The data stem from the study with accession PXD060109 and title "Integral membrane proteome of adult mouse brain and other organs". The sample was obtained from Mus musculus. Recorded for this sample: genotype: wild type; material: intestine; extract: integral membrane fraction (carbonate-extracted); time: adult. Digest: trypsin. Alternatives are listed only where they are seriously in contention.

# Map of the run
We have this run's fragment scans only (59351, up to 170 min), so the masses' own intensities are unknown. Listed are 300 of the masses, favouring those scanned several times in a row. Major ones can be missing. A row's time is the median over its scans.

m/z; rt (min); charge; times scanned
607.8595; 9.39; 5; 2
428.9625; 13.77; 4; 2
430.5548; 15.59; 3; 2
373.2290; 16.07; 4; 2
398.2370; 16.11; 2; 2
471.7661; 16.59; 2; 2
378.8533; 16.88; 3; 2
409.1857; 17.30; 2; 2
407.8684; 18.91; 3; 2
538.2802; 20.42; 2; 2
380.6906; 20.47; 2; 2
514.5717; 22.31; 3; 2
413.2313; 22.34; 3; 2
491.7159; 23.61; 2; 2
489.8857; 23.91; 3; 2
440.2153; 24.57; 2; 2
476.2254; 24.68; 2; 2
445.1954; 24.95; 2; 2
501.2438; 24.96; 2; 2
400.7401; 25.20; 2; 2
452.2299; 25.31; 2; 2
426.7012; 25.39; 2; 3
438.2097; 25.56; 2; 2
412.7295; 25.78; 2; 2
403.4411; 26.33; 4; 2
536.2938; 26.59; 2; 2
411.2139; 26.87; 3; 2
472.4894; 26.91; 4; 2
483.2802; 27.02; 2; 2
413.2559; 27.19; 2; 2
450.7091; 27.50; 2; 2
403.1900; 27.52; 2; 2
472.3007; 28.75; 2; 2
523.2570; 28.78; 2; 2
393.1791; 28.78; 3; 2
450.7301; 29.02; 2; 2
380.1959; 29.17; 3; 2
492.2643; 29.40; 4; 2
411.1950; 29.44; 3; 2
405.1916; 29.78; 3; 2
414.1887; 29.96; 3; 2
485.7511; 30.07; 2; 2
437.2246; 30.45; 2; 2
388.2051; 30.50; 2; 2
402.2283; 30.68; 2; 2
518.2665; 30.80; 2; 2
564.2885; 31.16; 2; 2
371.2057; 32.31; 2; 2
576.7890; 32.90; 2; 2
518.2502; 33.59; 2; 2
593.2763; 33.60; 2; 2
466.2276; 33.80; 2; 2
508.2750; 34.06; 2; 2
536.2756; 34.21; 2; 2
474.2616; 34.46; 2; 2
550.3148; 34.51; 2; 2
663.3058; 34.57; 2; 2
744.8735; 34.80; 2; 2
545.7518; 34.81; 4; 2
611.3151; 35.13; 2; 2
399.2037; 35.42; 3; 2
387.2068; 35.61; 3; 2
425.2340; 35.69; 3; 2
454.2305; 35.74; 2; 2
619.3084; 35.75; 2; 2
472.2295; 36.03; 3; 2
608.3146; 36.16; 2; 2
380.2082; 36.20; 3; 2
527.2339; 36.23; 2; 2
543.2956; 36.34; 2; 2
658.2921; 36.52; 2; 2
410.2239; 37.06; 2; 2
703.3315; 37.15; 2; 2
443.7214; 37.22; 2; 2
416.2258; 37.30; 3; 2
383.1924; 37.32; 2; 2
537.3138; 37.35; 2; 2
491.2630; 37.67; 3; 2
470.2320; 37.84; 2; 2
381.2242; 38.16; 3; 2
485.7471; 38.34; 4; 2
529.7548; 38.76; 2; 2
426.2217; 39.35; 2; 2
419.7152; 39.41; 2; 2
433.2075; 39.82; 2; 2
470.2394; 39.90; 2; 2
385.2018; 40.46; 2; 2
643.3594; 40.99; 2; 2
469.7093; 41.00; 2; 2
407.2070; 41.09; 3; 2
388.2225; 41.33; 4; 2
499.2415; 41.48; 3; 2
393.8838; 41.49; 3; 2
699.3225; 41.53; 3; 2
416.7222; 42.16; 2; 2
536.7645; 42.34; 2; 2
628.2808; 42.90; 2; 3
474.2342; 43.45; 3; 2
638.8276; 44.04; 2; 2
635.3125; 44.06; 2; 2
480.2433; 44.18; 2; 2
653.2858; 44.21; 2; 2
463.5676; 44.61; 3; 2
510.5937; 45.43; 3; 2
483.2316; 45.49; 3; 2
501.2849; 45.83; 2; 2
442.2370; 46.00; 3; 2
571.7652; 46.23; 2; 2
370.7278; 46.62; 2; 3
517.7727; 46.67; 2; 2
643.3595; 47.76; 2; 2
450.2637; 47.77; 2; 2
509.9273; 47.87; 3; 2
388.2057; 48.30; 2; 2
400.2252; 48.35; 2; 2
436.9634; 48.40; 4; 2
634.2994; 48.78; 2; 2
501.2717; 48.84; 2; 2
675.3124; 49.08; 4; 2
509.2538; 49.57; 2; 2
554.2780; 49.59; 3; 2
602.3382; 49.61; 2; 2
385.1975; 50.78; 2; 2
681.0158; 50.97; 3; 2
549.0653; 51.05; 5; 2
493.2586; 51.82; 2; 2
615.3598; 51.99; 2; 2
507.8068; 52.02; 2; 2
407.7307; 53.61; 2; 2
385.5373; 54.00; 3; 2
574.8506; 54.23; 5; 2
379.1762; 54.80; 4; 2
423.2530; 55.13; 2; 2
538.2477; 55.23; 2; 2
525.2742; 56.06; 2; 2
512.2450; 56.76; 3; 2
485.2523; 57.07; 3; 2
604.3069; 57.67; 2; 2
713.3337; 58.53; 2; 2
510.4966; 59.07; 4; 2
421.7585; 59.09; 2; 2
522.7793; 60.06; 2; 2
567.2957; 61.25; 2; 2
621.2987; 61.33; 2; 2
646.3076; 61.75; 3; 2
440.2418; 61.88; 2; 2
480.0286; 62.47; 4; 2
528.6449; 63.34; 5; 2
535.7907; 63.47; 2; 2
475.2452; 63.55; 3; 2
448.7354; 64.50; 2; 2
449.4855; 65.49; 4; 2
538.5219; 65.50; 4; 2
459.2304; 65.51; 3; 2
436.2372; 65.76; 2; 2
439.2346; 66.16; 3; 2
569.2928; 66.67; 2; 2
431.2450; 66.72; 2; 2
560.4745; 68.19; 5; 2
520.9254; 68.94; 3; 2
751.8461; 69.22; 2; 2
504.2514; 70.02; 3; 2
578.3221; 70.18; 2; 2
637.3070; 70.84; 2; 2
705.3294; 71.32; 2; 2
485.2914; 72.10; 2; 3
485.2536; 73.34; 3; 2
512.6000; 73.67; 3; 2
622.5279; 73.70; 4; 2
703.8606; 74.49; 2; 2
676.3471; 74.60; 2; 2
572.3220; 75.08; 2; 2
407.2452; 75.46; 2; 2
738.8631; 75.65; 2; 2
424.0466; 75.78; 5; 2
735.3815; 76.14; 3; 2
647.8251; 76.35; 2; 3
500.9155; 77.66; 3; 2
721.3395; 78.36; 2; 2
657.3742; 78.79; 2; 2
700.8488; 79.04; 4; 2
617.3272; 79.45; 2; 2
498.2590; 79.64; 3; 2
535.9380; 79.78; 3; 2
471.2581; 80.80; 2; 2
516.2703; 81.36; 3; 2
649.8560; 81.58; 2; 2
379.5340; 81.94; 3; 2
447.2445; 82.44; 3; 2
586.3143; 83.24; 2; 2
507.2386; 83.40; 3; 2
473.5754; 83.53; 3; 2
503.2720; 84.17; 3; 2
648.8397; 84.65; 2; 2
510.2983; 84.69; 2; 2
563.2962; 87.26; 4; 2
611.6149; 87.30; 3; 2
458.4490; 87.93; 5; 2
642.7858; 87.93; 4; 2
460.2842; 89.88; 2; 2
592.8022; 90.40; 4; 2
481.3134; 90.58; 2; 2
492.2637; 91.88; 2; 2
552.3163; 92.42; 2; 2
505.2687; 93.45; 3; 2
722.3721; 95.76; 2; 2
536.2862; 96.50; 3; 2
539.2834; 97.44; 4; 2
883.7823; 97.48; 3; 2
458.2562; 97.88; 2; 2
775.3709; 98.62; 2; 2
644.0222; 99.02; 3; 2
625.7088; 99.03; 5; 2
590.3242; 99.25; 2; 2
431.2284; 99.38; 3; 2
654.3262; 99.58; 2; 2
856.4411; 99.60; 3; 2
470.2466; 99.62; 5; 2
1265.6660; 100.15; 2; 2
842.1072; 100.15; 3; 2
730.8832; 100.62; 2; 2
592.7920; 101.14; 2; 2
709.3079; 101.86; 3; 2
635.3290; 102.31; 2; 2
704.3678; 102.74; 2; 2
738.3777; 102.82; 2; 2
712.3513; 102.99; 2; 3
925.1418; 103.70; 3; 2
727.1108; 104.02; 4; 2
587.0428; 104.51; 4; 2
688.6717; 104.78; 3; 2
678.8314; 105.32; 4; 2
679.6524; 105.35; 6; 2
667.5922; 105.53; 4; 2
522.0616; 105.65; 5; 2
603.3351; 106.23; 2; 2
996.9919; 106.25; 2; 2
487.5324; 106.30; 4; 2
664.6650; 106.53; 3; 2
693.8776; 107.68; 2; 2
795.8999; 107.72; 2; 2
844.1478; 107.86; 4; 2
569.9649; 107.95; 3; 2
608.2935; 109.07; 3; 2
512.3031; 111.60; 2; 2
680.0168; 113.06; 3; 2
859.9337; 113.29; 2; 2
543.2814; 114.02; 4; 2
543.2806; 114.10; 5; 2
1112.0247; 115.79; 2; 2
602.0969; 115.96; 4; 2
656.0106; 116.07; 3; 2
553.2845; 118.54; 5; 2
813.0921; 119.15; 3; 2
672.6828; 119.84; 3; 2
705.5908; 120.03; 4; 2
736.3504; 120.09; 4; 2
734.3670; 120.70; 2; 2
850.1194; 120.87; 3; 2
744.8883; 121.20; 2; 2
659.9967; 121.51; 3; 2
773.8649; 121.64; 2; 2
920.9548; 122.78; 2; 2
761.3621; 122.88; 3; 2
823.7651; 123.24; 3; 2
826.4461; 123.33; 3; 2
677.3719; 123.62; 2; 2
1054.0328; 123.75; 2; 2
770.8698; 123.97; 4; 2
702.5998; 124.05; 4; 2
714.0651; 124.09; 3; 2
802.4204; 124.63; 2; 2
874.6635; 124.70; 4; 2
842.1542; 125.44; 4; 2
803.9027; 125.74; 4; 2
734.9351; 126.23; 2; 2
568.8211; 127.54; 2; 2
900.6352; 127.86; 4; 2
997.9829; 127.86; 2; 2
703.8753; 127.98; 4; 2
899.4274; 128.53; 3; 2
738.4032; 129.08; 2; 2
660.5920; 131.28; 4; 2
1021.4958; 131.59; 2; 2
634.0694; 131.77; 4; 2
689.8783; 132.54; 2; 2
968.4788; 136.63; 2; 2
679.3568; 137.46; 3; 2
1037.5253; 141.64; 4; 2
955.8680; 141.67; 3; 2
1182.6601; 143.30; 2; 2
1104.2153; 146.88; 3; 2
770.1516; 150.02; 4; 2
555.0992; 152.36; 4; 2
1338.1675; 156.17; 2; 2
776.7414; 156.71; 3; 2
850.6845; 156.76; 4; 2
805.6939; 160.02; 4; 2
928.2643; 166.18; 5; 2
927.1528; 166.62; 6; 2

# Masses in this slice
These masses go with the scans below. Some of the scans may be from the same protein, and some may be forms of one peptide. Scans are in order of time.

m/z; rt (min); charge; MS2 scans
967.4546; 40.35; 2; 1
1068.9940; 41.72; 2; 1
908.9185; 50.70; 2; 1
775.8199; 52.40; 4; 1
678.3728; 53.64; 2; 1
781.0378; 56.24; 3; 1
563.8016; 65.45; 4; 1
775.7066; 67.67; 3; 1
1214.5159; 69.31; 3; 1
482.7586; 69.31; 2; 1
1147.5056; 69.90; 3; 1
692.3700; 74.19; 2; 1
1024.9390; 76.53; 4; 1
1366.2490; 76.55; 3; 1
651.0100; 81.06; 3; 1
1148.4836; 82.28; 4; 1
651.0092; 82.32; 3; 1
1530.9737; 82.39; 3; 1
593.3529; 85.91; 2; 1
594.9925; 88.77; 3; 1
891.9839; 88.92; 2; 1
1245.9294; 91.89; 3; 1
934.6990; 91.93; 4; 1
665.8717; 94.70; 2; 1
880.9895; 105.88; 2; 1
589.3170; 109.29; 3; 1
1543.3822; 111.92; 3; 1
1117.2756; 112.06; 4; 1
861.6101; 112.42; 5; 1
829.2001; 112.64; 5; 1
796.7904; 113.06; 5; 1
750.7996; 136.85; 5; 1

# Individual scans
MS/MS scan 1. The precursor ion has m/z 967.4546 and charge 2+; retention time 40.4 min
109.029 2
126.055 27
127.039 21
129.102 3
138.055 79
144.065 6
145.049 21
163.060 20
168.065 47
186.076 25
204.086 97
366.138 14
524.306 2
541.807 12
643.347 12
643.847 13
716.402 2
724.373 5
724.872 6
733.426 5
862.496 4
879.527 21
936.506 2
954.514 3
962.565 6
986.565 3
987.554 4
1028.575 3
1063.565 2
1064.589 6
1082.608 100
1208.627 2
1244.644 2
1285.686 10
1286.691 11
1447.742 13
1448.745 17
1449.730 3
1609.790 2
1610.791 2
Proposed sequence: KLN[Glycan:HexNAc2Hex4]YTLK
Chance of being right: 0.90
Alternative assignments: none close
Source protein: Aminopeptidase N (Anpep, P97449)
Peak assignments: 1082.608 -> Y1+; 204.086 -> ox HexNAc; 138.055 -> ox HexNAc fragment; 168.065 -> ox HexNAc-2H2O; 186.076 -> ox HexNAc-H2O; 879.527 -> Y0+; 1448.745 -> Y3+ isotope; 366.138 -> ox HexHexNAc; 1447.742 -> Y3+; 643.847 -> Y2++ isotope; 643.347 -> Y2++; 541.807 -> Y1++; 1286.691 -> Y2+ isotope; 1285.686 -> Y2+; 724.872 -> Y3++ isotope; 144.065 -> ox HexNAc fragment; 724.373 -> Y3++; 733.426 -> b6+; 129.102 -> y1-H2O+; 1610.791 -> Y4+ isotope; 716.402 -> b6-NH3+; 524.306 -> y4+; 1609.790 -> Y4+

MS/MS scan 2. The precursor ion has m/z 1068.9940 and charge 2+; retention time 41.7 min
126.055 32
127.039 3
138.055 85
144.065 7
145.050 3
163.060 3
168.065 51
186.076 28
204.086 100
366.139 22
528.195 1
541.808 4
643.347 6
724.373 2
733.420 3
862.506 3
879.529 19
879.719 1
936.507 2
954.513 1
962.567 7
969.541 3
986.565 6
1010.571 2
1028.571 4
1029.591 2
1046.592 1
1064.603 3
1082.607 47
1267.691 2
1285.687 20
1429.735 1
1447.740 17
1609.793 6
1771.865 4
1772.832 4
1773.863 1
Proposed sequence: none found

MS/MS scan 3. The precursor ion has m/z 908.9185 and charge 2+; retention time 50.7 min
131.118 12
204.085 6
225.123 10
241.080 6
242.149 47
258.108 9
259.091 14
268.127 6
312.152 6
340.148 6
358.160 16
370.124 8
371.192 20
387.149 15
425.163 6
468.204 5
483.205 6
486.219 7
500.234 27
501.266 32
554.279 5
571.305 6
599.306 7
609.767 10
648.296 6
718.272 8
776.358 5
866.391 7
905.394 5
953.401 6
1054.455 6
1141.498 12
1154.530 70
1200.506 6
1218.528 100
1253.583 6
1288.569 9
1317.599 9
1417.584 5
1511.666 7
Proposed sequence: LQEEVPSEEQM[Oxidation]PQEK
Chance of being right: 0.99
Alternative assignments: none close
Source protein: Golgi membrane protein 1 (Golm1, Q91XA2)
Peak assignments: 1218.528 -> y10+; 1154.530 -> y10-CH4SO+; 242.149 -> b2+; 501.266 -> y4+; 500.234 -> b4+; 371.192 -> b3+; 358.160 -> int. EEV; 387.149 -> int. QEE; 259.091 -> int. EE; 225.123 -> b2-NH3+; 609.767 -> y10++; 258.108 -> int. QE; 1317.599 -> y11+; 718.272 -> int. PSEEQM[Oxidation]; 599.306 -> b5+; 486.219 -> int. QEEV; 571.305 -> a5+; 648.296 -> y5+; 241.080 -> int. EE-H2O; 1200.506 -> y10-H2O+; 340.148 -> int. EEV-H2O; 483.205 -> b4-NH3+; 905.394 -> y7+; 776.358 -> y6+

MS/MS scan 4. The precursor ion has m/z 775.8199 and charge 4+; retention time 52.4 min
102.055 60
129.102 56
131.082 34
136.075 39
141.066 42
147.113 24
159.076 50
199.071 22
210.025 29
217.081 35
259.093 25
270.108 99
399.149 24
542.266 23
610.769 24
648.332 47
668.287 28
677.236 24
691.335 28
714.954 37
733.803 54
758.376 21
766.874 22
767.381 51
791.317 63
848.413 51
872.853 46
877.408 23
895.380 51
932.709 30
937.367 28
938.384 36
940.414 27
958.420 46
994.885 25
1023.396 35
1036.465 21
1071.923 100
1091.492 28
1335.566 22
Proposed sequence: ASEEGGGQKNPGDEYDMDENEAESEREK
Chance of being right: 0.99
Alternative assignments: none close
Source protein: Golgi membrane protein 1 (Golm1, Q91XA2)
Peak assignments: 1071.923 -> y18++; 270.108 -> b3-H2O+; 791.317 -> y13++; 102.055 -> Imm-E; 129.102 -> y1-H2O+; 733.803 -> y12++; 895.380 -> y24+++; 848.413 -> y7+; 159.076 -> b2+; 648.332 -> y5+; 872.853 -> y14++; 958.420 -> b10+; 141.066 -> b2-H2O+; 136.075 -> Imm-Y; 714.954 -> y18+++; 938.384 -> y25+++; 217.081 -> int. SE; 1023.396 -> y17++; 131.082 -> a2+; 1091.492 -> y9+; 937.367 -> y15++; 668.287 -> y11++; 940.414 -> b10-H2O+; 994.885 -> y16++; 259.093 -> int. EE; 610.769 -> y10++; 147.113 -> y1+; 399.149 -> b4-H2O+; 677.236 -> int. PGDEYD; 1335.566 -> y11+; 199.071 -> int. SE-H2O

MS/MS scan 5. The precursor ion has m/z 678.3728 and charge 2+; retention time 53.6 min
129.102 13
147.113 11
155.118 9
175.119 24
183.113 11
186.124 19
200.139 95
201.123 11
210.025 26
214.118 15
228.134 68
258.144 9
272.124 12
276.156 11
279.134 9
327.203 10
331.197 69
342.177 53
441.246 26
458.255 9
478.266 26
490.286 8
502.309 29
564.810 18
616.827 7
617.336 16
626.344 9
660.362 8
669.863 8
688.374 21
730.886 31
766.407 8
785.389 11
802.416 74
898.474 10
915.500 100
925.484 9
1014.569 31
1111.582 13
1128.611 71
Proposed sequence: NINVLNADAQKR
Chance of being right: 0.99
Alternative assignments: none close
Source protein: Golgi membrane protein 1 (Golm1, Q91XA2)
Peak assignments: 915.500 -> y8+; 200.139 -> a2+; 802.416 -> y7+; 1128.611 -> y10+; 228.134 -> b2+; 342.177 -> b3+; 1014.569 -> y9+; 502.309 -> y4+; 441.246 -> b4+; 175.119 -> y1+; 688.374 -> y6+; 186.124 -> int. NV-CO; 564.810 -> y10++; 617.336 -> y5+; 214.118 -> int. NV; 1111.582 -> y10-NH3+; 785.389 -> y7-NH3+; 898.474 -> y8-NH3+; 327.203 -> int. INV; 458.255 -> y8++; 669.863 -> precursor-NH3++

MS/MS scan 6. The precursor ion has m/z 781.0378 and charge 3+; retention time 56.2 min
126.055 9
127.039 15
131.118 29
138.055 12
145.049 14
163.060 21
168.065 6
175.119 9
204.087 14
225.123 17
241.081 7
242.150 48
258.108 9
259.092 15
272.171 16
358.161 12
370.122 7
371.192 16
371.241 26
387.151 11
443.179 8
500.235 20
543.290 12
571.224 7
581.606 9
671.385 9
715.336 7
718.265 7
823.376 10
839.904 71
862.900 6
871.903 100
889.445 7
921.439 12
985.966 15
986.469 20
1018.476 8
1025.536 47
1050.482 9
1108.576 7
Compared with scan 3, the neutral mass is about 524.27 Da heavier. Shared peaks include scan 3's b2+, b3+ and b4+. Moved by the same mass, divided by the ion's charge: scan 3's y4+ to 1025.536 (y9+ here), y10++ to 871.903 (y15++ here).
Proposed sequence: LQEEVPSEEQM[Oxidation]PQEKGDVPR
Chance of being right: 0.99
Alternative assignments: none close
Source protein: Golgi membrane protein 1 (Golm1, Q91XA2)
Peak assignments: 871.903 -> y15++; 839.904 -> y15-CH4SO++; 242.150 -> b2+; 1025.536 -> y9+; 371.241 -> y3+; 986.469 -> y17++ isotope; 500.235 -> b4+; 225.123 -> b2-NH3+; 371.192 -> b3+; 272.171 -> y2+; 985.966 -> y17++; 259.092 -> int. EE; 358.161 -> int. EEV; 543.290 -> y5+; 921.439 -> y16++; 387.151 -> int. QEE; 823.376 -> y14++; 1050.482 -> y18++; 258.108 -> int. QE; 671.385 -> y6+; 175.119 -> y1+; 1018.476 -> y18-CH4SO++; 443.179 -> int. PSEE; 241.081 -> int. EE-H2O; 715.336 -> y12++; 1108.576 -> y10-CH4SO+; 862.900 -> y15-H2O++

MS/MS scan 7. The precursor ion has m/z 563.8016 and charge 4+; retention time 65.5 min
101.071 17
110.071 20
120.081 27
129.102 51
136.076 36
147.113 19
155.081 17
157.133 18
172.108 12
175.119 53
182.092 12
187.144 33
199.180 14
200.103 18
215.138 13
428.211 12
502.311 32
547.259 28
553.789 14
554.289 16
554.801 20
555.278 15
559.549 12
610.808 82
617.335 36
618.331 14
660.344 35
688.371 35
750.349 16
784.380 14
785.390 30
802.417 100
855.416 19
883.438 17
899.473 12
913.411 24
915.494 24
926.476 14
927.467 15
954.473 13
Compared with scan 5, the neutral mass is about 896.45 Da heavier. Shared peaks include that scan's y1+, y4+, y5+, y6+, y7+ and y8+.
Proposed sequence: QAALAGNDRNINVLNADAQKR
Chance of being right: 0.90
Alternative assignments: none close
Source protein: Golgi membrane protein 1 (Golm1, Q91XA2)
Peak assignments: 802.417 -> y7+; 610.808 -> b12-H2O++; 175.119 -> y1+; 617.335 -> y5+; 660.344 -> b13-H2O++; 688.371 -> y6+; 502.311 -> y4+; 785.390 -> y7-NH3+; 915.494 -> y8+; 200.103 -> b2+; 101.071 -> a1+; 554.289 -> b11-NH3++; 926.476 -> y17-NH3++; 553.789 -> b11-H2O++; 559.549 -> precursor-NH3++++; 182.092 -> b2-H2O+; 899.473 -> y16++; 172.108 -> a2+

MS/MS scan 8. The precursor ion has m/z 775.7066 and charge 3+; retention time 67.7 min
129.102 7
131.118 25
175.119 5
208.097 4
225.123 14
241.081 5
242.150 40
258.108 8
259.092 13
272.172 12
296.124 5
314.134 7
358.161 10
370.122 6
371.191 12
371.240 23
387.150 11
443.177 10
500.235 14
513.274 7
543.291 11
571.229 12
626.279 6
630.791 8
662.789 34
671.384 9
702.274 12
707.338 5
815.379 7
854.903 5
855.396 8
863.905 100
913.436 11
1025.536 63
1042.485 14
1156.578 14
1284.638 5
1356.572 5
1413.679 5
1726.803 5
Relative to scan 6, the neutral mass is about 15.99 Da lighter. Shared peaks include that scan's b3+, b4+, y1+, y2+, y3+, y5+, y6+ and y9+. Shifted by that mass, divided by the ion's charge: scan 6's y12++ to 707.338, y14++ to 815.379, y15++ to 863.905, y16++ to 913.436, y18++ to 1042.485.
Proposed sequence: LQEEVPSEEQMPQEKGDVPR
Chance of being right: 0.99
Alternative assignments: none close
Source protein: Golgi membrane protein 1 (Golm1, Q91XA2)
Peak assignments: 863.905 -> y15++; 1025.536 -> y9+; 242.150 -> b2+; 371.240 -> y3+; 1042.485 -> y18++; 225.123 -> b2-NH3+; 1156.578 -> y10+; 500.235 -> b4+; 259.092 -> int. EE; 272.172 -> y2+; 371.191 -> b3+; 702.274 -> int. PSEEQM; 913.436 -> y16++; 543.291 -> y5+; 387.150 -> int. QEE; 443.177 -> int. PSEE; 358.161 -> int. EEV; 671.384 -> y6+; 258.108 -> int. QE; 855.396 -> y15-NH3++; 513.274 -> y9++; 815.379 -> y14++; 314.134 -> int. PSE; 175.119 -> y1+; 1284.638 -> y11+; 296.124 -> int. PSE-H2O; 241.081 -> int. EE-H2O; 854.903 -> y15-H2O++; 707.338 -> y12++; 1413.679 -> y12+; 1726.803 -> y15+

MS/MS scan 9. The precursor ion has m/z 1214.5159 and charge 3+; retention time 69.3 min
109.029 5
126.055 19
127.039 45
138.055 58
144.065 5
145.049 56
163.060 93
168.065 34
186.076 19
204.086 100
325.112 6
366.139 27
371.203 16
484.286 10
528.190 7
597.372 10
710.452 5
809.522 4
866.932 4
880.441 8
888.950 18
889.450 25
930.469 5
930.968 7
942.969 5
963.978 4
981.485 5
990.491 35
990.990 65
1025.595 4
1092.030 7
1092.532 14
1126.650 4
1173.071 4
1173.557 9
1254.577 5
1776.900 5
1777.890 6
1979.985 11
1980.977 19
Proposed sequence: FTC[Carbamidomethyl]N[Glycan:HexNAc2Hex9]QTTDVIIIHSK
Chance of being right: 0.90
Alternative assignments: none close
Source protein: Aminopeptidase N (Anpep, P97449)
Peak assignments: 204.086 -> ox HexNAc; 990.990 -> Y1++ isotope; 138.055 -> ox HexNAc fragment; 990.491 -> Y1++; 168.065 -> ox HexNAc-2H2O; 366.139 -> ox HexHexNAc; 889.450 -> Y0++ isotope; 1980.977 -> Y1+ isotope; 186.076 -> ox HexNAc-H2O; 888.950 -> Y0++; 371.203 -> y3+; 1092.532 -> Y2++ isotope; 1979.985 -> Y1+; 484.286 -> y4+; 597.372 -> y5+; 1092.030 -> Y2++; 528.190 -> ox Hex2HexNAc; 1777.890 -> Y0+ isotope; 1776.900 -> Y0+; 710.452 -> y6+; 144.065 -> ox HexNAc fragment; 1126.650 -> y10+; 1025.595 -> y9+; 809.522 -> y7+

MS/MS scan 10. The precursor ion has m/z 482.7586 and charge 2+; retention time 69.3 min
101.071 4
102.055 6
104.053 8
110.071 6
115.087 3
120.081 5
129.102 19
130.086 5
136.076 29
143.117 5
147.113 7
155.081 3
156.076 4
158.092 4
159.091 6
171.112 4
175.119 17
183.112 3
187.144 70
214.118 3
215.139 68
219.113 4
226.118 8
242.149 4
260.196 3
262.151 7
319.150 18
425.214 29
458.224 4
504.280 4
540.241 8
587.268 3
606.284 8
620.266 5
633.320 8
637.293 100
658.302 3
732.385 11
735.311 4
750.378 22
Proposed sequence: TLIPDSYR
Chance of being right: 0.99
Alternative assignments: none close
Source protein: Aminopeptidase N (Anpep, P97449)
Peak assignments: 637.293 -> y5+; 187.144 -> a2+; 215.139 -> b2+; 136.076 -> Imm-Y; 425.214 -> y3+; 750.378 -> y6+; 319.150 -> y5++; 175.119 -> y1+; 540.241 -> y4+; 620.266 -> y5-NH3+; 158.092 -> y1-NH3+
Probable co-eluting peptide: KDVDEAYMNKVELESR, charge 4, m/z 482.24; its peaks: 262.151 -> y2+; 458.224 -> b4+; 504.280 -> y4+; 587.268 -> b5+; 633.320 -> y5+; 658.302 -> b6+; 732.385 -> y6+

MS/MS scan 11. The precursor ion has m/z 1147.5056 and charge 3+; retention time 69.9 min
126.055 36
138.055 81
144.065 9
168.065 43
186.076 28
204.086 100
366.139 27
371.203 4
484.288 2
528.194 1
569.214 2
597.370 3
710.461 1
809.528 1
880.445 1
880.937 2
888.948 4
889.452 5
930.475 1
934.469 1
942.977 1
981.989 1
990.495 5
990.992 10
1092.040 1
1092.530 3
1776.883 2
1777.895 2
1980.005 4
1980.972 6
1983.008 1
Proposed sequence: FTC[Carbamidomethyl]N[Glycan:HexNAc5Hex4]QTTDVIIIHSK
Chance of being right: 0.90
Alternative assignments: none close
Source protein: Aminopeptidase N (Anpep, P97449)
Peak assignments: 204.086 -> ox HexNAc; 138.055 -> ox HexNAc fragment; 168.065 -> ox HexNAc-2H2O; 186.076 -> ox HexNAc-H2O; 366.139 -> ox HexHexNAc; 990.992 -> Y1++ isotope; 144.065 -> ox HexNAc fragment; 889.452 -> Y0++ isotope; 990.495 -> Y1++; 371.203 -> y3+; 888.948 -> Y0++; 597.370 -> y5+; 484.288 -> y4+; 1777.895 -> Y0+ isotope; 1776.883 -> Y0+; 1092.040 -> Y2++; 710.461 -> y6+; 528.194 -> ox Hex2HexNAc; 809.528 -> y7+

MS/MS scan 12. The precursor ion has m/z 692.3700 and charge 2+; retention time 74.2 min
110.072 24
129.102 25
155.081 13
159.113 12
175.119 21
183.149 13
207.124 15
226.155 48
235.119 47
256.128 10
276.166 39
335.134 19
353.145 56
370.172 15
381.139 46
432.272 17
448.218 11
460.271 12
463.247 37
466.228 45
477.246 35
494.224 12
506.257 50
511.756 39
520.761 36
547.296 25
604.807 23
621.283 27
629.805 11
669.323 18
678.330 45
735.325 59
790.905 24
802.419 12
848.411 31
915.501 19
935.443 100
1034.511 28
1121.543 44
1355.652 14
Proposed sequence: [Formyl]-NINVLNADAQKR
Chance of being right: 0.30
Alternative assignments: none close
Source protein: Golgi membrane protein 1 (Golm1, Q91XA2), if the peptide is right
Peak assignments: 353.145 -> b3-NH3+; 175.119 -> y1+; 915.501 -> y8+; 370.172 -> b3+; 802.419 -> y7+; 256.128 -> b2+

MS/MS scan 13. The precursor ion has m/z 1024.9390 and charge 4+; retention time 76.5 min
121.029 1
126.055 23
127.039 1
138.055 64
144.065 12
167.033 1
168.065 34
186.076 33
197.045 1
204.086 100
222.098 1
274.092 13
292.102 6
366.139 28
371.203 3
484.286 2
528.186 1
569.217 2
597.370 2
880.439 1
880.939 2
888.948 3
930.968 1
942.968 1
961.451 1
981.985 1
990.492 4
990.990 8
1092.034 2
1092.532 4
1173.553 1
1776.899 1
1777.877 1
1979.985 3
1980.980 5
Proposed sequence: FTC[Carbamidomethyl]N[Glycan:HexNAc6Hex5NeuAc1]QTTDVIIIHSK
Chance of being right: 0.90
Alternative assignments: none close
Source protein: Aminopeptidase N (Anpep, P97449)
Peak assignments: 204.086 -> ox HexNAc; 138.055 -> ox HexNAc fragment; 168.065 -> ox HexNAc-2H2O; 186.076 -> ox HexNAc-H2O; 366.139 -> ox HexHexNAc; 274.092 -> ox NeuAc-H2O; 144.065 -> ox HexNAc fragment; 990.990 -> Y1++ isotope; 292.102 -> ox NeuAc; 1980.980 -> Y1+ isotope; 990.492 -> Y1++; 1092.532 -> Y2++ isotope; 371.203 -> y3+; 888.948 -> Y0++; 1979.985 -> Y1+; 484.286 -> y4+; 597.370 -> y5+; 1092.034 -> Y2++; 1776.899 -> Y0+; 528.186 -> ox Hex2HexNAc

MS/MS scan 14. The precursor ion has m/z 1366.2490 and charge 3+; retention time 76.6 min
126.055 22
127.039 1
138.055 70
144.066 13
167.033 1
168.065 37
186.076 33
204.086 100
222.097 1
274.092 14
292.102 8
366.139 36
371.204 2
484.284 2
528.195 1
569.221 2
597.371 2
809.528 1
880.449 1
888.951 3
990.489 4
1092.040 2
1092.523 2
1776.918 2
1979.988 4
Proposed sequence: FTC[Carbamidomethyl]N[Glycan:HexNAc6Hex5NeuAc1]QTTDVIIIHSK
Chance of being right: 0.90
Alternative assignments: none close
Source protein: Aminopeptidase N (Anpep, P97449)
Peak assignments: 204.086 -> ox HexNAc; 138.055 -> ox HexNAc fragment; 168.065 -> ox HexNAc-2H2O; 366.139 -> ox HexHexNAc; 186.076 -> ox HexNAc-H2O; 274.092 -> ox NeuAc-H2O; 144.066 -> ox HexNAc fragment; 292.102 -> ox NeuAc; 990.489 -> Y1++; 1979.988 -> Y1+; 888.951 -> Y0++; 371.204 -> y3+; 597.371 -> y5+; 484.284 -> y4+; 1776.918 -> Y0+; 1092.040 -> Y2++; 809.528 -> y7+; 528.195 -> ox Hex2HexNAc

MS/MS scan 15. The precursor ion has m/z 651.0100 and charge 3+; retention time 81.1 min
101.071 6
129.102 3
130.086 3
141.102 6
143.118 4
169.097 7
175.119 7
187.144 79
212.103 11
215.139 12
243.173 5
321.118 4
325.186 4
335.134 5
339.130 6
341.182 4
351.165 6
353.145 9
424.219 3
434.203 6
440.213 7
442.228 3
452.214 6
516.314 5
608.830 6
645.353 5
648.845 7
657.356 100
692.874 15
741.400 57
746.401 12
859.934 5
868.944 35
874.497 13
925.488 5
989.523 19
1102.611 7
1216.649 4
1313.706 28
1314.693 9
Proposed sequence: TLD[Dehydrated]GTPAPNIDKTELVER
Chance of being right: 0.80
Alternative assignments: TLDGT[Dehydrated]PAPNIDKTELVER (0.10)
Positional isomers that this scan does not fully resolve.
Source protein: Aminopeptidase N (Anpep, P97449)
Peak assignments under the best match: 657.356 -> y11++; 187.144 -> a2+; 741.400 -> y13++; 868.944 -> y16++; 1313.706 -> y11+; 989.523 -> y8+; 692.874 -> y12++; 874.497 -> y7+; 746.401 -> y6+; 215.139 -> b2+; 212.103 -> int. PN; 353.145 -> int. D[Dehydrated]GTP; 1102.611 -> y9+; 175.119 -> y1+; 169.097 -> int. PA; 440.213 -> int. PNID; 648.845 -> y11-NH3++; 141.102 -> int. PA-CO; 351.165 -> b4-H2O+; 608.830 -> y10++; 452.214 -> b5-H2O+; 859.934 -> y16-H2O++; 645.353 -> y5+; 925.488 -> y17++; 516.314 -> y4+; 1216.649 -> y10+; 325.186 -> int. PNI

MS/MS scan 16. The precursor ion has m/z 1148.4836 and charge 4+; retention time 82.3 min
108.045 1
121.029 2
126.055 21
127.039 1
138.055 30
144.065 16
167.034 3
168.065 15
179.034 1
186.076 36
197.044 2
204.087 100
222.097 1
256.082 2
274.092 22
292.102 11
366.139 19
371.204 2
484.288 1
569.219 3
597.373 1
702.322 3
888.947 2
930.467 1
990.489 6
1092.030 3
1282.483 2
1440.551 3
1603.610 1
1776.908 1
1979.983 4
Proposed sequence: FTC[Carbamidomethyl]N[Glycan:HexNAc7Hex5NeuAc2]QTTDVIIIHSK
Chance of being right: 0.90
Alternative assignments: none close
Source protein: Aminopeptidase N (Anpep, P97449)
Peak assignments: 204.087 -> ox HexNAc; 186.076 -> ox HexNAc-H2O; 138.055 -> ox HexNAc fragment; 274.092 -> ox NeuAc-H2O; 366.139 -> ox HexHexNAc; 144.065 -> ox HexNAc fragment; 168.065 -> ox HexNAc-2H2O; 292.102 -> ox NeuAc; 990.489 -> Y1++; 1979.983 -> Y1+; 1092.030 -> Y2++; 888.947 -> Y0++; 371.204 -> y3+; 484.288 -> y4+; 597.373 -> y5+; 1776.908 -> Y0+

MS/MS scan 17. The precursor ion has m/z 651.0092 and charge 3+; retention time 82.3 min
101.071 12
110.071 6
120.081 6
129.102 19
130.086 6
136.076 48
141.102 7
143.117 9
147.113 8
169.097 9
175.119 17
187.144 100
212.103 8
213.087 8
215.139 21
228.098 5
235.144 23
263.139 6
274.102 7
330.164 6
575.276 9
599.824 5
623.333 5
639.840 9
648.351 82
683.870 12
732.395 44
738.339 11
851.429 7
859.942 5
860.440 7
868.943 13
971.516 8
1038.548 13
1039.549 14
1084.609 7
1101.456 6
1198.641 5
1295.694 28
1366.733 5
Proposed sequence: TLDGTPAPNID[Dehydrated]KTELVER
Chance of being right: 0.40
Alternative assignments: TLDGTPAPNIDKT[Dehydrated]ELVER (0.25); TLDGTPAPNIDKTELVE[Dehydrated]R (0.10); TLDGTPAPNIDKTE[Dehydrated]LVER (0.10)
Positional isomers that this scan does not fully resolve.
Source protein: Aminopeptidase N (Anpep, P97449)
Peak assignments under the best match: 187.144 -> a2+; 648.351 -> y11++; 732.395 -> y13++; 1295.694 -> y11+; 215.139 -> b2+; 175.119 -> y1+; 868.943 -> y16++; 683.870 -> y12++; 639.840 -> y11-NH3++; 169.097 -> int. PA; 971.516 -> y8+; 212.103 -> int. PN; 141.102 -> int. PA-CO; 860.440 -> y16-H2O++ isotope; 274.102 -> int. DGT; 330.164 -> b3+; 1366.733 -> y12+; 599.824 -> y10++; 859.942 -> y16-H2O++; 1198.641 -> y10+

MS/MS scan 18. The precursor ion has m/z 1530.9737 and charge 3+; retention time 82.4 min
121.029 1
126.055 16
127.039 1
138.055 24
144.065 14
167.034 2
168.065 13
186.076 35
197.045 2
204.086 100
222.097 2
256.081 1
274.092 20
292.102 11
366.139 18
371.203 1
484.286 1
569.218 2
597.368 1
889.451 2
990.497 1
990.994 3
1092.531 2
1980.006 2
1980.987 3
Proposed sequence: unknown

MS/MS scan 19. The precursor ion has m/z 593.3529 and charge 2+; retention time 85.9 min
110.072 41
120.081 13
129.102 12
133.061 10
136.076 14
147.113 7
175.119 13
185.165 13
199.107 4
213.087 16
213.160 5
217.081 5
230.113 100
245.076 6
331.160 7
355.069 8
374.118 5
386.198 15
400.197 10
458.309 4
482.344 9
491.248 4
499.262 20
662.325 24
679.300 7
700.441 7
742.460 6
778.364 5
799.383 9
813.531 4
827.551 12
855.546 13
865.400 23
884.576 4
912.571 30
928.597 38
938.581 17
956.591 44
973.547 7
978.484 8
Proposed sequence: VILRPYLTPN
Chance of being right: 0.99
Alternative assignments: none close
Source protein: Aminopeptidase N (Anpep, P97449)
Peak assignments: 230.113 -> y2+; 956.591 -> b8+; 928.597 -> a8+; 938.581 -> b8-H2O+; 213.087 -> y2-NH3+; 136.076 -> Imm-Y; 185.165 -> a2+; 855.546 -> b7+; 827.551 -> a7+; 133.061 -> y1+; 482.344 -> b4+; 331.160 -> y3+; 973.547 -> y8+; 742.460 -> b6+; 213.160 -> b2+; 199.107 -> int. TP

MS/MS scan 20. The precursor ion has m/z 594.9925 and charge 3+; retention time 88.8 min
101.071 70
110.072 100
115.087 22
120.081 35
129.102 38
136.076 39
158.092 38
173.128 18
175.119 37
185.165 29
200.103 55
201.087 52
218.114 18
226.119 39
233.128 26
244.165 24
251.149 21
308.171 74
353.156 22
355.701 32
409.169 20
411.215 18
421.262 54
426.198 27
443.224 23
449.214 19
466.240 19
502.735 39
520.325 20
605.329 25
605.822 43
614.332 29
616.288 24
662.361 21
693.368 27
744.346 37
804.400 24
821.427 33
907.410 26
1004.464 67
Proposed sequence: QSHILNQVGIHIPQQA
Chance of being right: 0.90
Alternative assignments: none close
Source protein: Golgi membrane protein 1 (Golm1, Q91XA2)
Peak assignments: 110.072 -> Imm-H; 308.171 -> int. GIH; 101.071 -> a1+; 200.103 -> y2-H2O+; 201.087 -> y2-NH3+; 605.822 -> b11-NH3++; 226.119 -> int. PQ; 821.427 -> b7+; 614.332 -> b11++; 693.368 -> b6+; 426.198 -> y4-NH3+; 605.329 -> b11-H2O++; 804.400 -> b7-NH3+; 443.224 -> y4+; 353.156 -> b3+; 251.149 -> int. HI; 662.361 -> b12-NH3++; 466.240 -> b4+; 449.214 -> b4-NH3+; 411.215 -> b7++; 218.114 -> y2+

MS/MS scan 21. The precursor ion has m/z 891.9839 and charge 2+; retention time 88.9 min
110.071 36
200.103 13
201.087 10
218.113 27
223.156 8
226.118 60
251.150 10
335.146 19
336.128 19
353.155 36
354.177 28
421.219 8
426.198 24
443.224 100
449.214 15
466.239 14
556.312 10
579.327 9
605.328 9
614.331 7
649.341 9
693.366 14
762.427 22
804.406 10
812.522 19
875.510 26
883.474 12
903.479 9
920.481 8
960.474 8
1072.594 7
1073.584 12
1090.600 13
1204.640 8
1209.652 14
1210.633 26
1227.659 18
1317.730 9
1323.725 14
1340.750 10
The same neutral mass as scan 20, in a different charge state and at about the same time. Recurring here: scan 20's b3+, b4+, b6+, b11++, y2+ and y4+.
Proposed sequence: QSHILNQVGIHIPQQA
Chance of being right: 0.99
Alternative assignments: none close
Source protein: Golgi membrane protein 1 (Golm1, Q91XA2)
Peak assignments: 443.224 -> y4+; 226.118 -> int. PQ; 353.155 -> b3+; 110.071 -> Imm-H; 354.177 -> int. PQQ; 218.113 -> y2+; 1210.633 -> b11-NH3+; 426.198 -> y4-NH3+; 335.146 -> b3-H2O+; 336.128 -> b3-NH3+; 1227.659 -> b11+; 449.214 -> b4-NH3+; 693.366 -> b6+; 1323.725 -> b12-NH3+; 466.239 -> b4+; 1209.652 -> b11-H2O+; 1090.600 -> b10+; 200.103 -> y2-H2O+; 1073.584 -> b10-NH3+; 883.474 -> precursor-NH3++; 251.150 -> int. HI; 556.312 -> y5+; 201.087 -> y2-NH3+; 804.406 -> b7-NH3+; 1340.750 -> b12+; 903.479 -> b8-NH3+; 605.328 -> b11-H2O++; 1317.730 -> y12+; 579.327 -> b5+; 223.156 -> int. HI-CO; 960.474 -> b9-NH3+; 1204.640 -> y11+; 920.481 -> b8+; 614.331 -> b11++; 1072.594 -> b10-H2O+

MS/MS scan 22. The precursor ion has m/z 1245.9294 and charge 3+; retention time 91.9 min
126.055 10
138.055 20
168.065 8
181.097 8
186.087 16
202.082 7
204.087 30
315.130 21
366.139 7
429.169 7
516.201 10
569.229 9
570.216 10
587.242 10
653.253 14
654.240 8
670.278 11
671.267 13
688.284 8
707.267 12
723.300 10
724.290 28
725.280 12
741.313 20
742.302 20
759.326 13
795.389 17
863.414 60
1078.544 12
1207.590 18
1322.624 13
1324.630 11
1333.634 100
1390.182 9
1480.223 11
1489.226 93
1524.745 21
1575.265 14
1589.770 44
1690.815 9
Proposed sequence: NAENSATAPTLPGSTSATTATTTPAVDESKPWNQYR
Chance of being right: 0.90
Alternative assignments: none close
Source protein: Aminopeptidase N (Anpep, P97449)
Peak assignments: 1333.634 -> y25++; 1489.226 -> y28++; 863.414 -> y6+; 1589.770 -> y13+; 315.130 -> b3+; 1524.745 -> y29++; 742.302 -> b8-NH3+; 741.313 -> b8-H2O+; 1207.590 -> y9+; 795.389 -> y13++; 186.087 -> b2+; 1575.265 -> y30++; 1322.624 -> y10+; 671.267 -> b7-NH3+; 759.326 -> b8+; 1078.544 -> y8+; 670.278 -> b7-H2O+; 1324.630 -> y25-H2O++; 1480.223 -> y28-H2O++; 587.242 -> b6+; 516.201 -> b5+; 570.216 -> b6-NH3+; 569.229 -> b6-H2O+; 1690.815 -> y14+; 1390.182 -> y26++; 688.284 -> b7+; 429.169 -> b4+; 202.082 -> int. NS

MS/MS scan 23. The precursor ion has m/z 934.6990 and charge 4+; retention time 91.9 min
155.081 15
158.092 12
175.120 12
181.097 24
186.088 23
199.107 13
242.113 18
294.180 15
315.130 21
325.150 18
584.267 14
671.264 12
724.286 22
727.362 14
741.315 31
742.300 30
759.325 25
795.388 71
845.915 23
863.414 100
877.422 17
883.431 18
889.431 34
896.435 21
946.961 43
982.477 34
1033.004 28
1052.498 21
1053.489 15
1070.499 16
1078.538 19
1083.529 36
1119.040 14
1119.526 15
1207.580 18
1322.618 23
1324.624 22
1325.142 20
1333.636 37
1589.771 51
Same neutral mass as scan 22, in a different charge state and at about the same time. Shared peaks include that scan's b8+, y6+, y8+, y9+, y10+, y13+, y13++ and y25++.
Proposed sequence: NAENSATAPTLPGSTSATTATTTPAVDESKPWNQYR
Chance of being right: 0.90
Alternative assignments: none close
Source protein: Aminopeptidase N (Anpep, P97449)
Peak assignments: 863.414 -> y6+; 795.388 -> y13++; 1589.771 -> y13+; 946.961 -> y16++; 1333.636 -> y25++; 1083.529 -> y19++; 982.477 -> y17++; 889.431 -> y25+++; 741.315 -> b8-H2O+; 742.300 -> b8-NH3+; 1033.004 -> y18++; 759.325 -> b8+; 181.097 -> int. PT-H2O; 186.088 -> b2+; 845.915 -> y14++; 1322.618 -> y10+; 1324.624 -> y25-H2O++; 315.130 -> b3+; 896.435 -> y15++; 1052.498 -> b11-H2O+; 1325.142 -> y25-NH3++; 1078.538 -> y8+; 1207.580 -> y9+; 242.113 -> int. PGS; 1070.499 -> b11+; 155.081 -> int. PG; 1053.489 -> b11-NH3+; 1119.040 -> y20++; 199.107 -> int. PT; 671.264 -> b7-NH3+; 158.092 -> a2+; 175.120 -> y1+

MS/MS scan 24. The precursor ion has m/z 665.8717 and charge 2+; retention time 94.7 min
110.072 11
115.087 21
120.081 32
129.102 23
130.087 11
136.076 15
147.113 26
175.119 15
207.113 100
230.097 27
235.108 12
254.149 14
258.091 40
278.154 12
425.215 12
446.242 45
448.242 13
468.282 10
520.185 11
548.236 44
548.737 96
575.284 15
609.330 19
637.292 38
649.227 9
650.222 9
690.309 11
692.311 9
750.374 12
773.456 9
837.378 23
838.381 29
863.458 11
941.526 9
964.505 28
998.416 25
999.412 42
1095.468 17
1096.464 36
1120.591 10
Compared with scan 10, the neutral mass is about 366.23 Da heavier. Recurring here: that scan's y1+, y3+, y5+ and y6+.
Proposed sequence: LPK[Formyl]TLIPDSYR
Chance of being right: 0.90
Alternative assignments: none close
Source protein: Aminopeptidase N (Anpep, P97449)
Peak assignments: 637.292 -> y5+; 964.505 -> y8+; 609.330 -> y10++; 136.076 -> Imm-Y; 175.119 -> y1+; 750.374 -> y6+; 425.215 -> y3+; 863.458 -> y7+; 1120.591 -> y9+; 468.282 -> b4+

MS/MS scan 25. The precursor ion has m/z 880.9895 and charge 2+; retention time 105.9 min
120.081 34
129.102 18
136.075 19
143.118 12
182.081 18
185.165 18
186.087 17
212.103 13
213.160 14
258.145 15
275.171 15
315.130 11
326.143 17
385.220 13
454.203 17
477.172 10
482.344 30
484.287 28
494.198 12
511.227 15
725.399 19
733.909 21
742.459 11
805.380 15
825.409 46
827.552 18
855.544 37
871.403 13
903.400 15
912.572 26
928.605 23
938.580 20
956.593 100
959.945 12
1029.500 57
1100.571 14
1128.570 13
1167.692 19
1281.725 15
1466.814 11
Against scan 19, the neutral mass is about 575.27 Da heavier. The peaks in common include that scan's b2+, b4+, b6+, b7+ and b8+. Moved by the same mass: scan 19's y2+ to 805.380 (y7+ here).
Proposed sequence: VILRPYLTPNNQGLY
Chance of being right: 0.99
Alternative assignments: none close
Source protein: Aminopeptidase N (Anpep, P97449)
Peak assignments: 956.593 -> b8+; 855.544 -> b7+; 482.344 -> b4+; 733.909 -> b13++; 938.580 -> b8-H2O+; 725.399 -> b13-NH3++; 1167.692 -> b10+; 136.075 -> Imm-Y; 182.081 -> y1+; 827.552 -> a7+; 185.165 -> a2+; 454.203 -> int. PNNQ; 326.143 -> int. PNN; 186.087 -> int. QG; 1281.725 -> b11+; 511.227 -> int. PNNQG; 805.380 -> y7+; 213.160 -> b2+; 212.103 -> int. PN; 1466.814 -> b13+; 742.459 -> b6+

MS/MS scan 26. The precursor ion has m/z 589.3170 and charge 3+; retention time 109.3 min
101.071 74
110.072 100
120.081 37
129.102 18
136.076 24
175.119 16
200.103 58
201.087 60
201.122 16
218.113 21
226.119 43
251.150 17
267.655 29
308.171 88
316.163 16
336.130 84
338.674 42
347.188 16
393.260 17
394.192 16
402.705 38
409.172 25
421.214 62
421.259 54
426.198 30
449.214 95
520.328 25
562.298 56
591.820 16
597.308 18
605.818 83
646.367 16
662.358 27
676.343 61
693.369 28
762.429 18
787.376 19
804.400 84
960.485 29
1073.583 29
Compared with scan 21, this peptide measures about 17.02 Da lighter. The peaks in common include scan 21's y2+. Moved by the same mass: that scan's b3+ to 336.130, b4+ to 449.214, b5+ to 562.298, b6+ to 676.343, b10+ to 1073.583.
Proposed sequence: [Gln->pyro-Glu]-QSHILNQVGIHIPQQA
Chance of being right: 0.99
Alternative assignments: none close
Source protein: Golgi membrane protein 1 (Golm1, Q91XA2)
Peak assignments: 110.072 -> Imm-H; 449.214 -> b4+; 308.171 -> int. GIH; 336.130 -> b3+; 804.400 -> b7+; 605.818 -> b11++; 101.071 -> Imm-Q; 676.343 -> b6+; 201.087 -> y2-NH3+; 200.103 -> y2-H2O+; 562.298 -> b5+; 421.259 -> int. GIHI; 226.119 -> int. PQ; 338.674 -> b6++; 402.705 -> b7++; 426.198 -> y4-NH3+; 960.485 -> b9+; 1073.583 -> b10+; 693.369 -> y6+; 662.358 -> b12++; 218.113 -> y2+; 787.376 -> b7-NH3+; 597.308 -> b11-NH3++; 251.150 -> int. HI; 394.192 -> b7-NH3++; 347.188 -> y6++

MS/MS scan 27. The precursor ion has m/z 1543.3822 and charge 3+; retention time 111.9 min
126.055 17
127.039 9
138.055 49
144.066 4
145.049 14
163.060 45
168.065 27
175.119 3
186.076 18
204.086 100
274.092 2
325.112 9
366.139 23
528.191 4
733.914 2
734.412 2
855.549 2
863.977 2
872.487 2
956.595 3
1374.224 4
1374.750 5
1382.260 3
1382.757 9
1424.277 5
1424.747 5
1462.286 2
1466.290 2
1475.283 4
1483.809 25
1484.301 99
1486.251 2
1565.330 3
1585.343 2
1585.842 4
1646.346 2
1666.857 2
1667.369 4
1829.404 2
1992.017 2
Proposed sequence: unidentified

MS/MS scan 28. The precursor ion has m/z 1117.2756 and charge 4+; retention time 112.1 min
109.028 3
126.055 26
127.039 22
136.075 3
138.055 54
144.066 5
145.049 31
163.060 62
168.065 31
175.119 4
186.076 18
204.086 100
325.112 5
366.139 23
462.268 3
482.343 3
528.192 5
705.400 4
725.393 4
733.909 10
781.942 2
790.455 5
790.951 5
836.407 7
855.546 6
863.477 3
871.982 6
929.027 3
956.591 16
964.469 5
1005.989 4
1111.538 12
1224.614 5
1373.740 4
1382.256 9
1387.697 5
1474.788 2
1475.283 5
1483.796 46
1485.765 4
Proposed sequence: VILRPYLTPNNQGLYIFQGN[Glycan:HexNAc2Hex8]STVR
Chance of being right: 0.90
Alternative assignments: none close
Source protein: Aminopeptidase N (Anpep, P97449)
Peak assignments: 204.086 -> ox HexNAc; 138.055 -> ox HexNAc fragment; 1483.796 -> Y1++; 168.065 -> ox HexNAc-2H2O; 366.139 -> ox HexHexNAc; 186.076 -> ox HexNAc-H2O; 956.591 -> b8+; 733.909 -> b13++; 1382.256 -> Y0++; 871.982 -> b15++; 855.546 -> b7+; 528.192 -> ox Hex2HexNAc; 144.066 -> ox HexNAc fragment; 790.951 -> b14++ isotope; 790.455 -> b14++; 175.119 -> y1+; 705.400 -> b12++; 725.393 -> b13-NH3++; 482.343 -> b4+; 462.268 -> y4+; 136.075 -> Imm-Y; 863.477 -> b15-NH3++; 781.942 -> b14-NH3++

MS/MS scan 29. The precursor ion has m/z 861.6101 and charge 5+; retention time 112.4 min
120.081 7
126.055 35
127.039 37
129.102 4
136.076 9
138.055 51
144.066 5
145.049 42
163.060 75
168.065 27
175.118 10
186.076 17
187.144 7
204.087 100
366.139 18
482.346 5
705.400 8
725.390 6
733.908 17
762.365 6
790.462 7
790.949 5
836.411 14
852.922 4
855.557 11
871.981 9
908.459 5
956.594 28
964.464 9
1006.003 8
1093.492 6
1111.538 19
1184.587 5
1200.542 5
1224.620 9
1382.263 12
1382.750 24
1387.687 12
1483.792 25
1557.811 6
Proposed sequence: VILRPYLTPNNQGLYIFQGN[Glycan:HexNAc2Hex7]STVR
Chance of being right: 0.90
Alternative assignments: none close
Source protein: Aminopeptidase N (Anpep, P97449)
Peak assignments: 204.087 -> ox HexNAc; 138.055 -> ox HexNAc fragment; 956.594 -> b8+; 168.065 -> ox HexNAc-2H2O; 1483.792 -> Y1++; 366.139 -> ox HexHexNAc; 186.076 -> ox HexNAc-H2O; 733.908 -> b13++; 1382.263 -> Y0++; 855.557 -> b7+; 175.118 -> y1+; 136.076 -> Imm-Y; 871.981 -> b15++; 705.400 -> b12++; 790.462 -> b14++; 120.081 -> Imm-F; 725.390 -> b13-NH3++; 908.459 -> y8+; 482.346 -> b4+; 144.066 -> ox HexNAc fragment

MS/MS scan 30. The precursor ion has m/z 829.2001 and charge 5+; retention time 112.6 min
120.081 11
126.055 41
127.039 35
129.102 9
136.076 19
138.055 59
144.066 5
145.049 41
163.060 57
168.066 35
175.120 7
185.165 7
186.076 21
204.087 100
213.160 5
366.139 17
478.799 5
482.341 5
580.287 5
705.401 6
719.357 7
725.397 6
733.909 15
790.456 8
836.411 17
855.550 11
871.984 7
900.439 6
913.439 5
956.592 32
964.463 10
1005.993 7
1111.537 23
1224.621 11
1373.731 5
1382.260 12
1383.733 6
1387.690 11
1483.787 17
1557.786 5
Proposed sequence: VILRPYLTPNNQGLYIFQGN[Glycan:HexNAc2Hex6]STVR
Chance of being right: 0.90
Alternative assignments: none close
Source protein: Aminopeptidase N (Anpep, P97449)
Peak assignments: 204.087 -> ox HexNAc; 138.055 -> ox HexNAc fragment; 168.066 -> ox HexNAc-2H2O; 956.592 -> b8+; 186.076 -> ox HexNAc-H2O; 136.076 -> Imm-Y; 366.139 -> ox HexHexNAc; 1483.787 -> Y1++; 733.909 -> b13++; 1382.260 -> Y0++; 855.550 -> b7+; 120.081 -> Imm-F; 790.456 -> b14++; 175.120 -> y1+; 871.984 -> b15++; 185.165 -> a2+; 705.401 -> b12++; 725.397 -> b13-NH3++; 144.066 -> ox HexNAc fragment; 482.341 -> b4+; 478.799 -> b8++; 213.160 -> b2+

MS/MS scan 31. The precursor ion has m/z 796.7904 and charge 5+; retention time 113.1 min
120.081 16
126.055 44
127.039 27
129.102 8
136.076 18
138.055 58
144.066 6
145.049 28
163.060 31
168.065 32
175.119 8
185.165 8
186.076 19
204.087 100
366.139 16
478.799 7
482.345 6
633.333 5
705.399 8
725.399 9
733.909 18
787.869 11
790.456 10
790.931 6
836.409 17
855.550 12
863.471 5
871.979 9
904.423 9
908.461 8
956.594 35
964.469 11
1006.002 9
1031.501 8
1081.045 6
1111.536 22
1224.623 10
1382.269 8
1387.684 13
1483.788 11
Proposed sequence: unidentified

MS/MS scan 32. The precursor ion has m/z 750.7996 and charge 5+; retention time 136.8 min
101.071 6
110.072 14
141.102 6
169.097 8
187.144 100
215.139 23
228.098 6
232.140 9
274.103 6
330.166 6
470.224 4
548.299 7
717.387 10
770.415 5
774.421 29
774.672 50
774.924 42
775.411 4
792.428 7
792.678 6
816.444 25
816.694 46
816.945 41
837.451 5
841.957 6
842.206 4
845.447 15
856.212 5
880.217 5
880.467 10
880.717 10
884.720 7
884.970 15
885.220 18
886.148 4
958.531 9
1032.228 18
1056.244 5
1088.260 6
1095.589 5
Proposed sequence: TLDGTPAPNIDKTELVERTEYLVVHLQGSLVEGR
Chance of being right: 0.90
Alternative assignments: none close
Source protein: Aminopeptidase N (Anpep, P97449)
Peak assignments: 187.144 -> a2+; 215.139 -> b2+; 1032.228 -> y27+++; 845.447 -> y8+; 110.072 -> Imm-H; 717.387 -> y7+; 958.531 -> y9+; 232.140 -> y2+; 548.299 -> y10++; 274.103 -> int. DGT; 330.166 -> b3+; 101.071 -> Imm-Q; 1088.260 -> y29+++; 1095.589 -> y10+; 470.224 -> b5-H2O+

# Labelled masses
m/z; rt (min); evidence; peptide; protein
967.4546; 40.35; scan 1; KLN[Glycan:HexNAc2Hex4]YTLK; Anpep
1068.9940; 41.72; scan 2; not assigned; -
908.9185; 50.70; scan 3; LQEEVPSEEQM[Oxidation]PQEK; Golm1
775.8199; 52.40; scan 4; ASEEGGGQKNPGDEYDMDENEAESEREK; Golm1
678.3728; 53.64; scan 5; NINVLNADAQKR; Golm1
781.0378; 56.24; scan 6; LQEEVPSEEQM[Oxidation]PQEKGDVPR; Golm1
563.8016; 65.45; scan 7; QAALAGNDRNINVLNADAQKR; Golm1
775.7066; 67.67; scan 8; LQEEVPSEEQMPQEKGDVPR; Golm1
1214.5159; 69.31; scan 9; FTC[Carbamidomethyl]N[Glycan:HexNAc2Hex9]QTTDVIIIHSK; Anpep
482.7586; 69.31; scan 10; TLIPDSYR; Anpep
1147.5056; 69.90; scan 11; FTC[Carbamidomethyl]N[Glycan:HexNAc5Hex4]QTTDVIIIHSK; Anpep
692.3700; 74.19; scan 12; [Formyl]-NINVLNADAQKR (only a guess); Golm1, if the peptide is right
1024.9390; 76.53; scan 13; FTC[Carbamidomethyl]N[Glycan:HexNAc6Hex5NeuAc1]QTTDVIIIHSK; Anpep
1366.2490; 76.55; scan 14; FTC[Carbamidomethyl]N[Glycan:HexNAc6Hex5NeuAc1]QTTDVIIIHSK; Anpep
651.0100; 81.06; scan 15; TLD[Dehydrated]GTPAPNIDKTELVER (site uncertain); Anpep
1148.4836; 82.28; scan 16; FTC[Carbamidomethyl]N[Glycan:HexNAc7Hex5NeuAc2]QTTDVIIIHSK; Anpep
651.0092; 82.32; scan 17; TLDGTPAPNID[Dehydrated]KTELVER (site uncertain); Anpep
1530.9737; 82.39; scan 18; not assigned; -
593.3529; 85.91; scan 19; VILRPYLTPN; Anpep
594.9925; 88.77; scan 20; QSHILNQVGIHIPQQA; Golm1
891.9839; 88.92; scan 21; QSHILNQVGIHIPQQA; Golm1
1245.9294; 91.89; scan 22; NAENSATAPTLPGSTSATTATTTPAVDESKPWNQYR; Anpep
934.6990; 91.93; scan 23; NAENSATAPTLPGSTSATTATTTPAVDESKPWNQYR; Anpep
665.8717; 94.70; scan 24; LPK[Formyl]TLIPDSYR; Anpep
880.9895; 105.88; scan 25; VILRPYLTPNNQGLY; Anpep
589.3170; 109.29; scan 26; [Gln->pyro-Glu]-QSHILNQVGIHIPQQA; Golm1
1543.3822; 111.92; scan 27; not assigned; -
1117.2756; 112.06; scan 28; VILRPYLTPNNQGLYIFQGN[Glycan:HexNAc2Hex8]STVR; Anpep
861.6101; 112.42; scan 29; VILRPYLTPNNQGLYIFQGN[Glycan:HexNAc2Hex7]STVR; Anpep
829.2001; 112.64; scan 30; VILRPYLTPNNQGLYIFQGN[Glycan:HexNAc2Hex6]STVR; Anpep
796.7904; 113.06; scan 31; not assigned; -
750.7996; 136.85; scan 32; TLDGTPAPNIDKTELVERTEYLVVHLQGSLVEGR; Anpep

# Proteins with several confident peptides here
- Scans 1, 9, 10, 11, 13, 14, 15, 16, 17, 19, 22, 23, 24, 25, 28, 29, 30 and 32: 10 peptides of Aminopeptidase N (Anpep, P97449). These scans cover residues 40-132 and 141-174 of its 966 residues.
- Scans 3, 4, 5, 6, 7, 8, 20, 21 and 26: 6 peptides of Golgi membrane protein 1 (Golm1, Q91XA2). These scans cover residues 207-226, 318-366 and 378-393 of its 393 residues. Scan 12 may belong here too.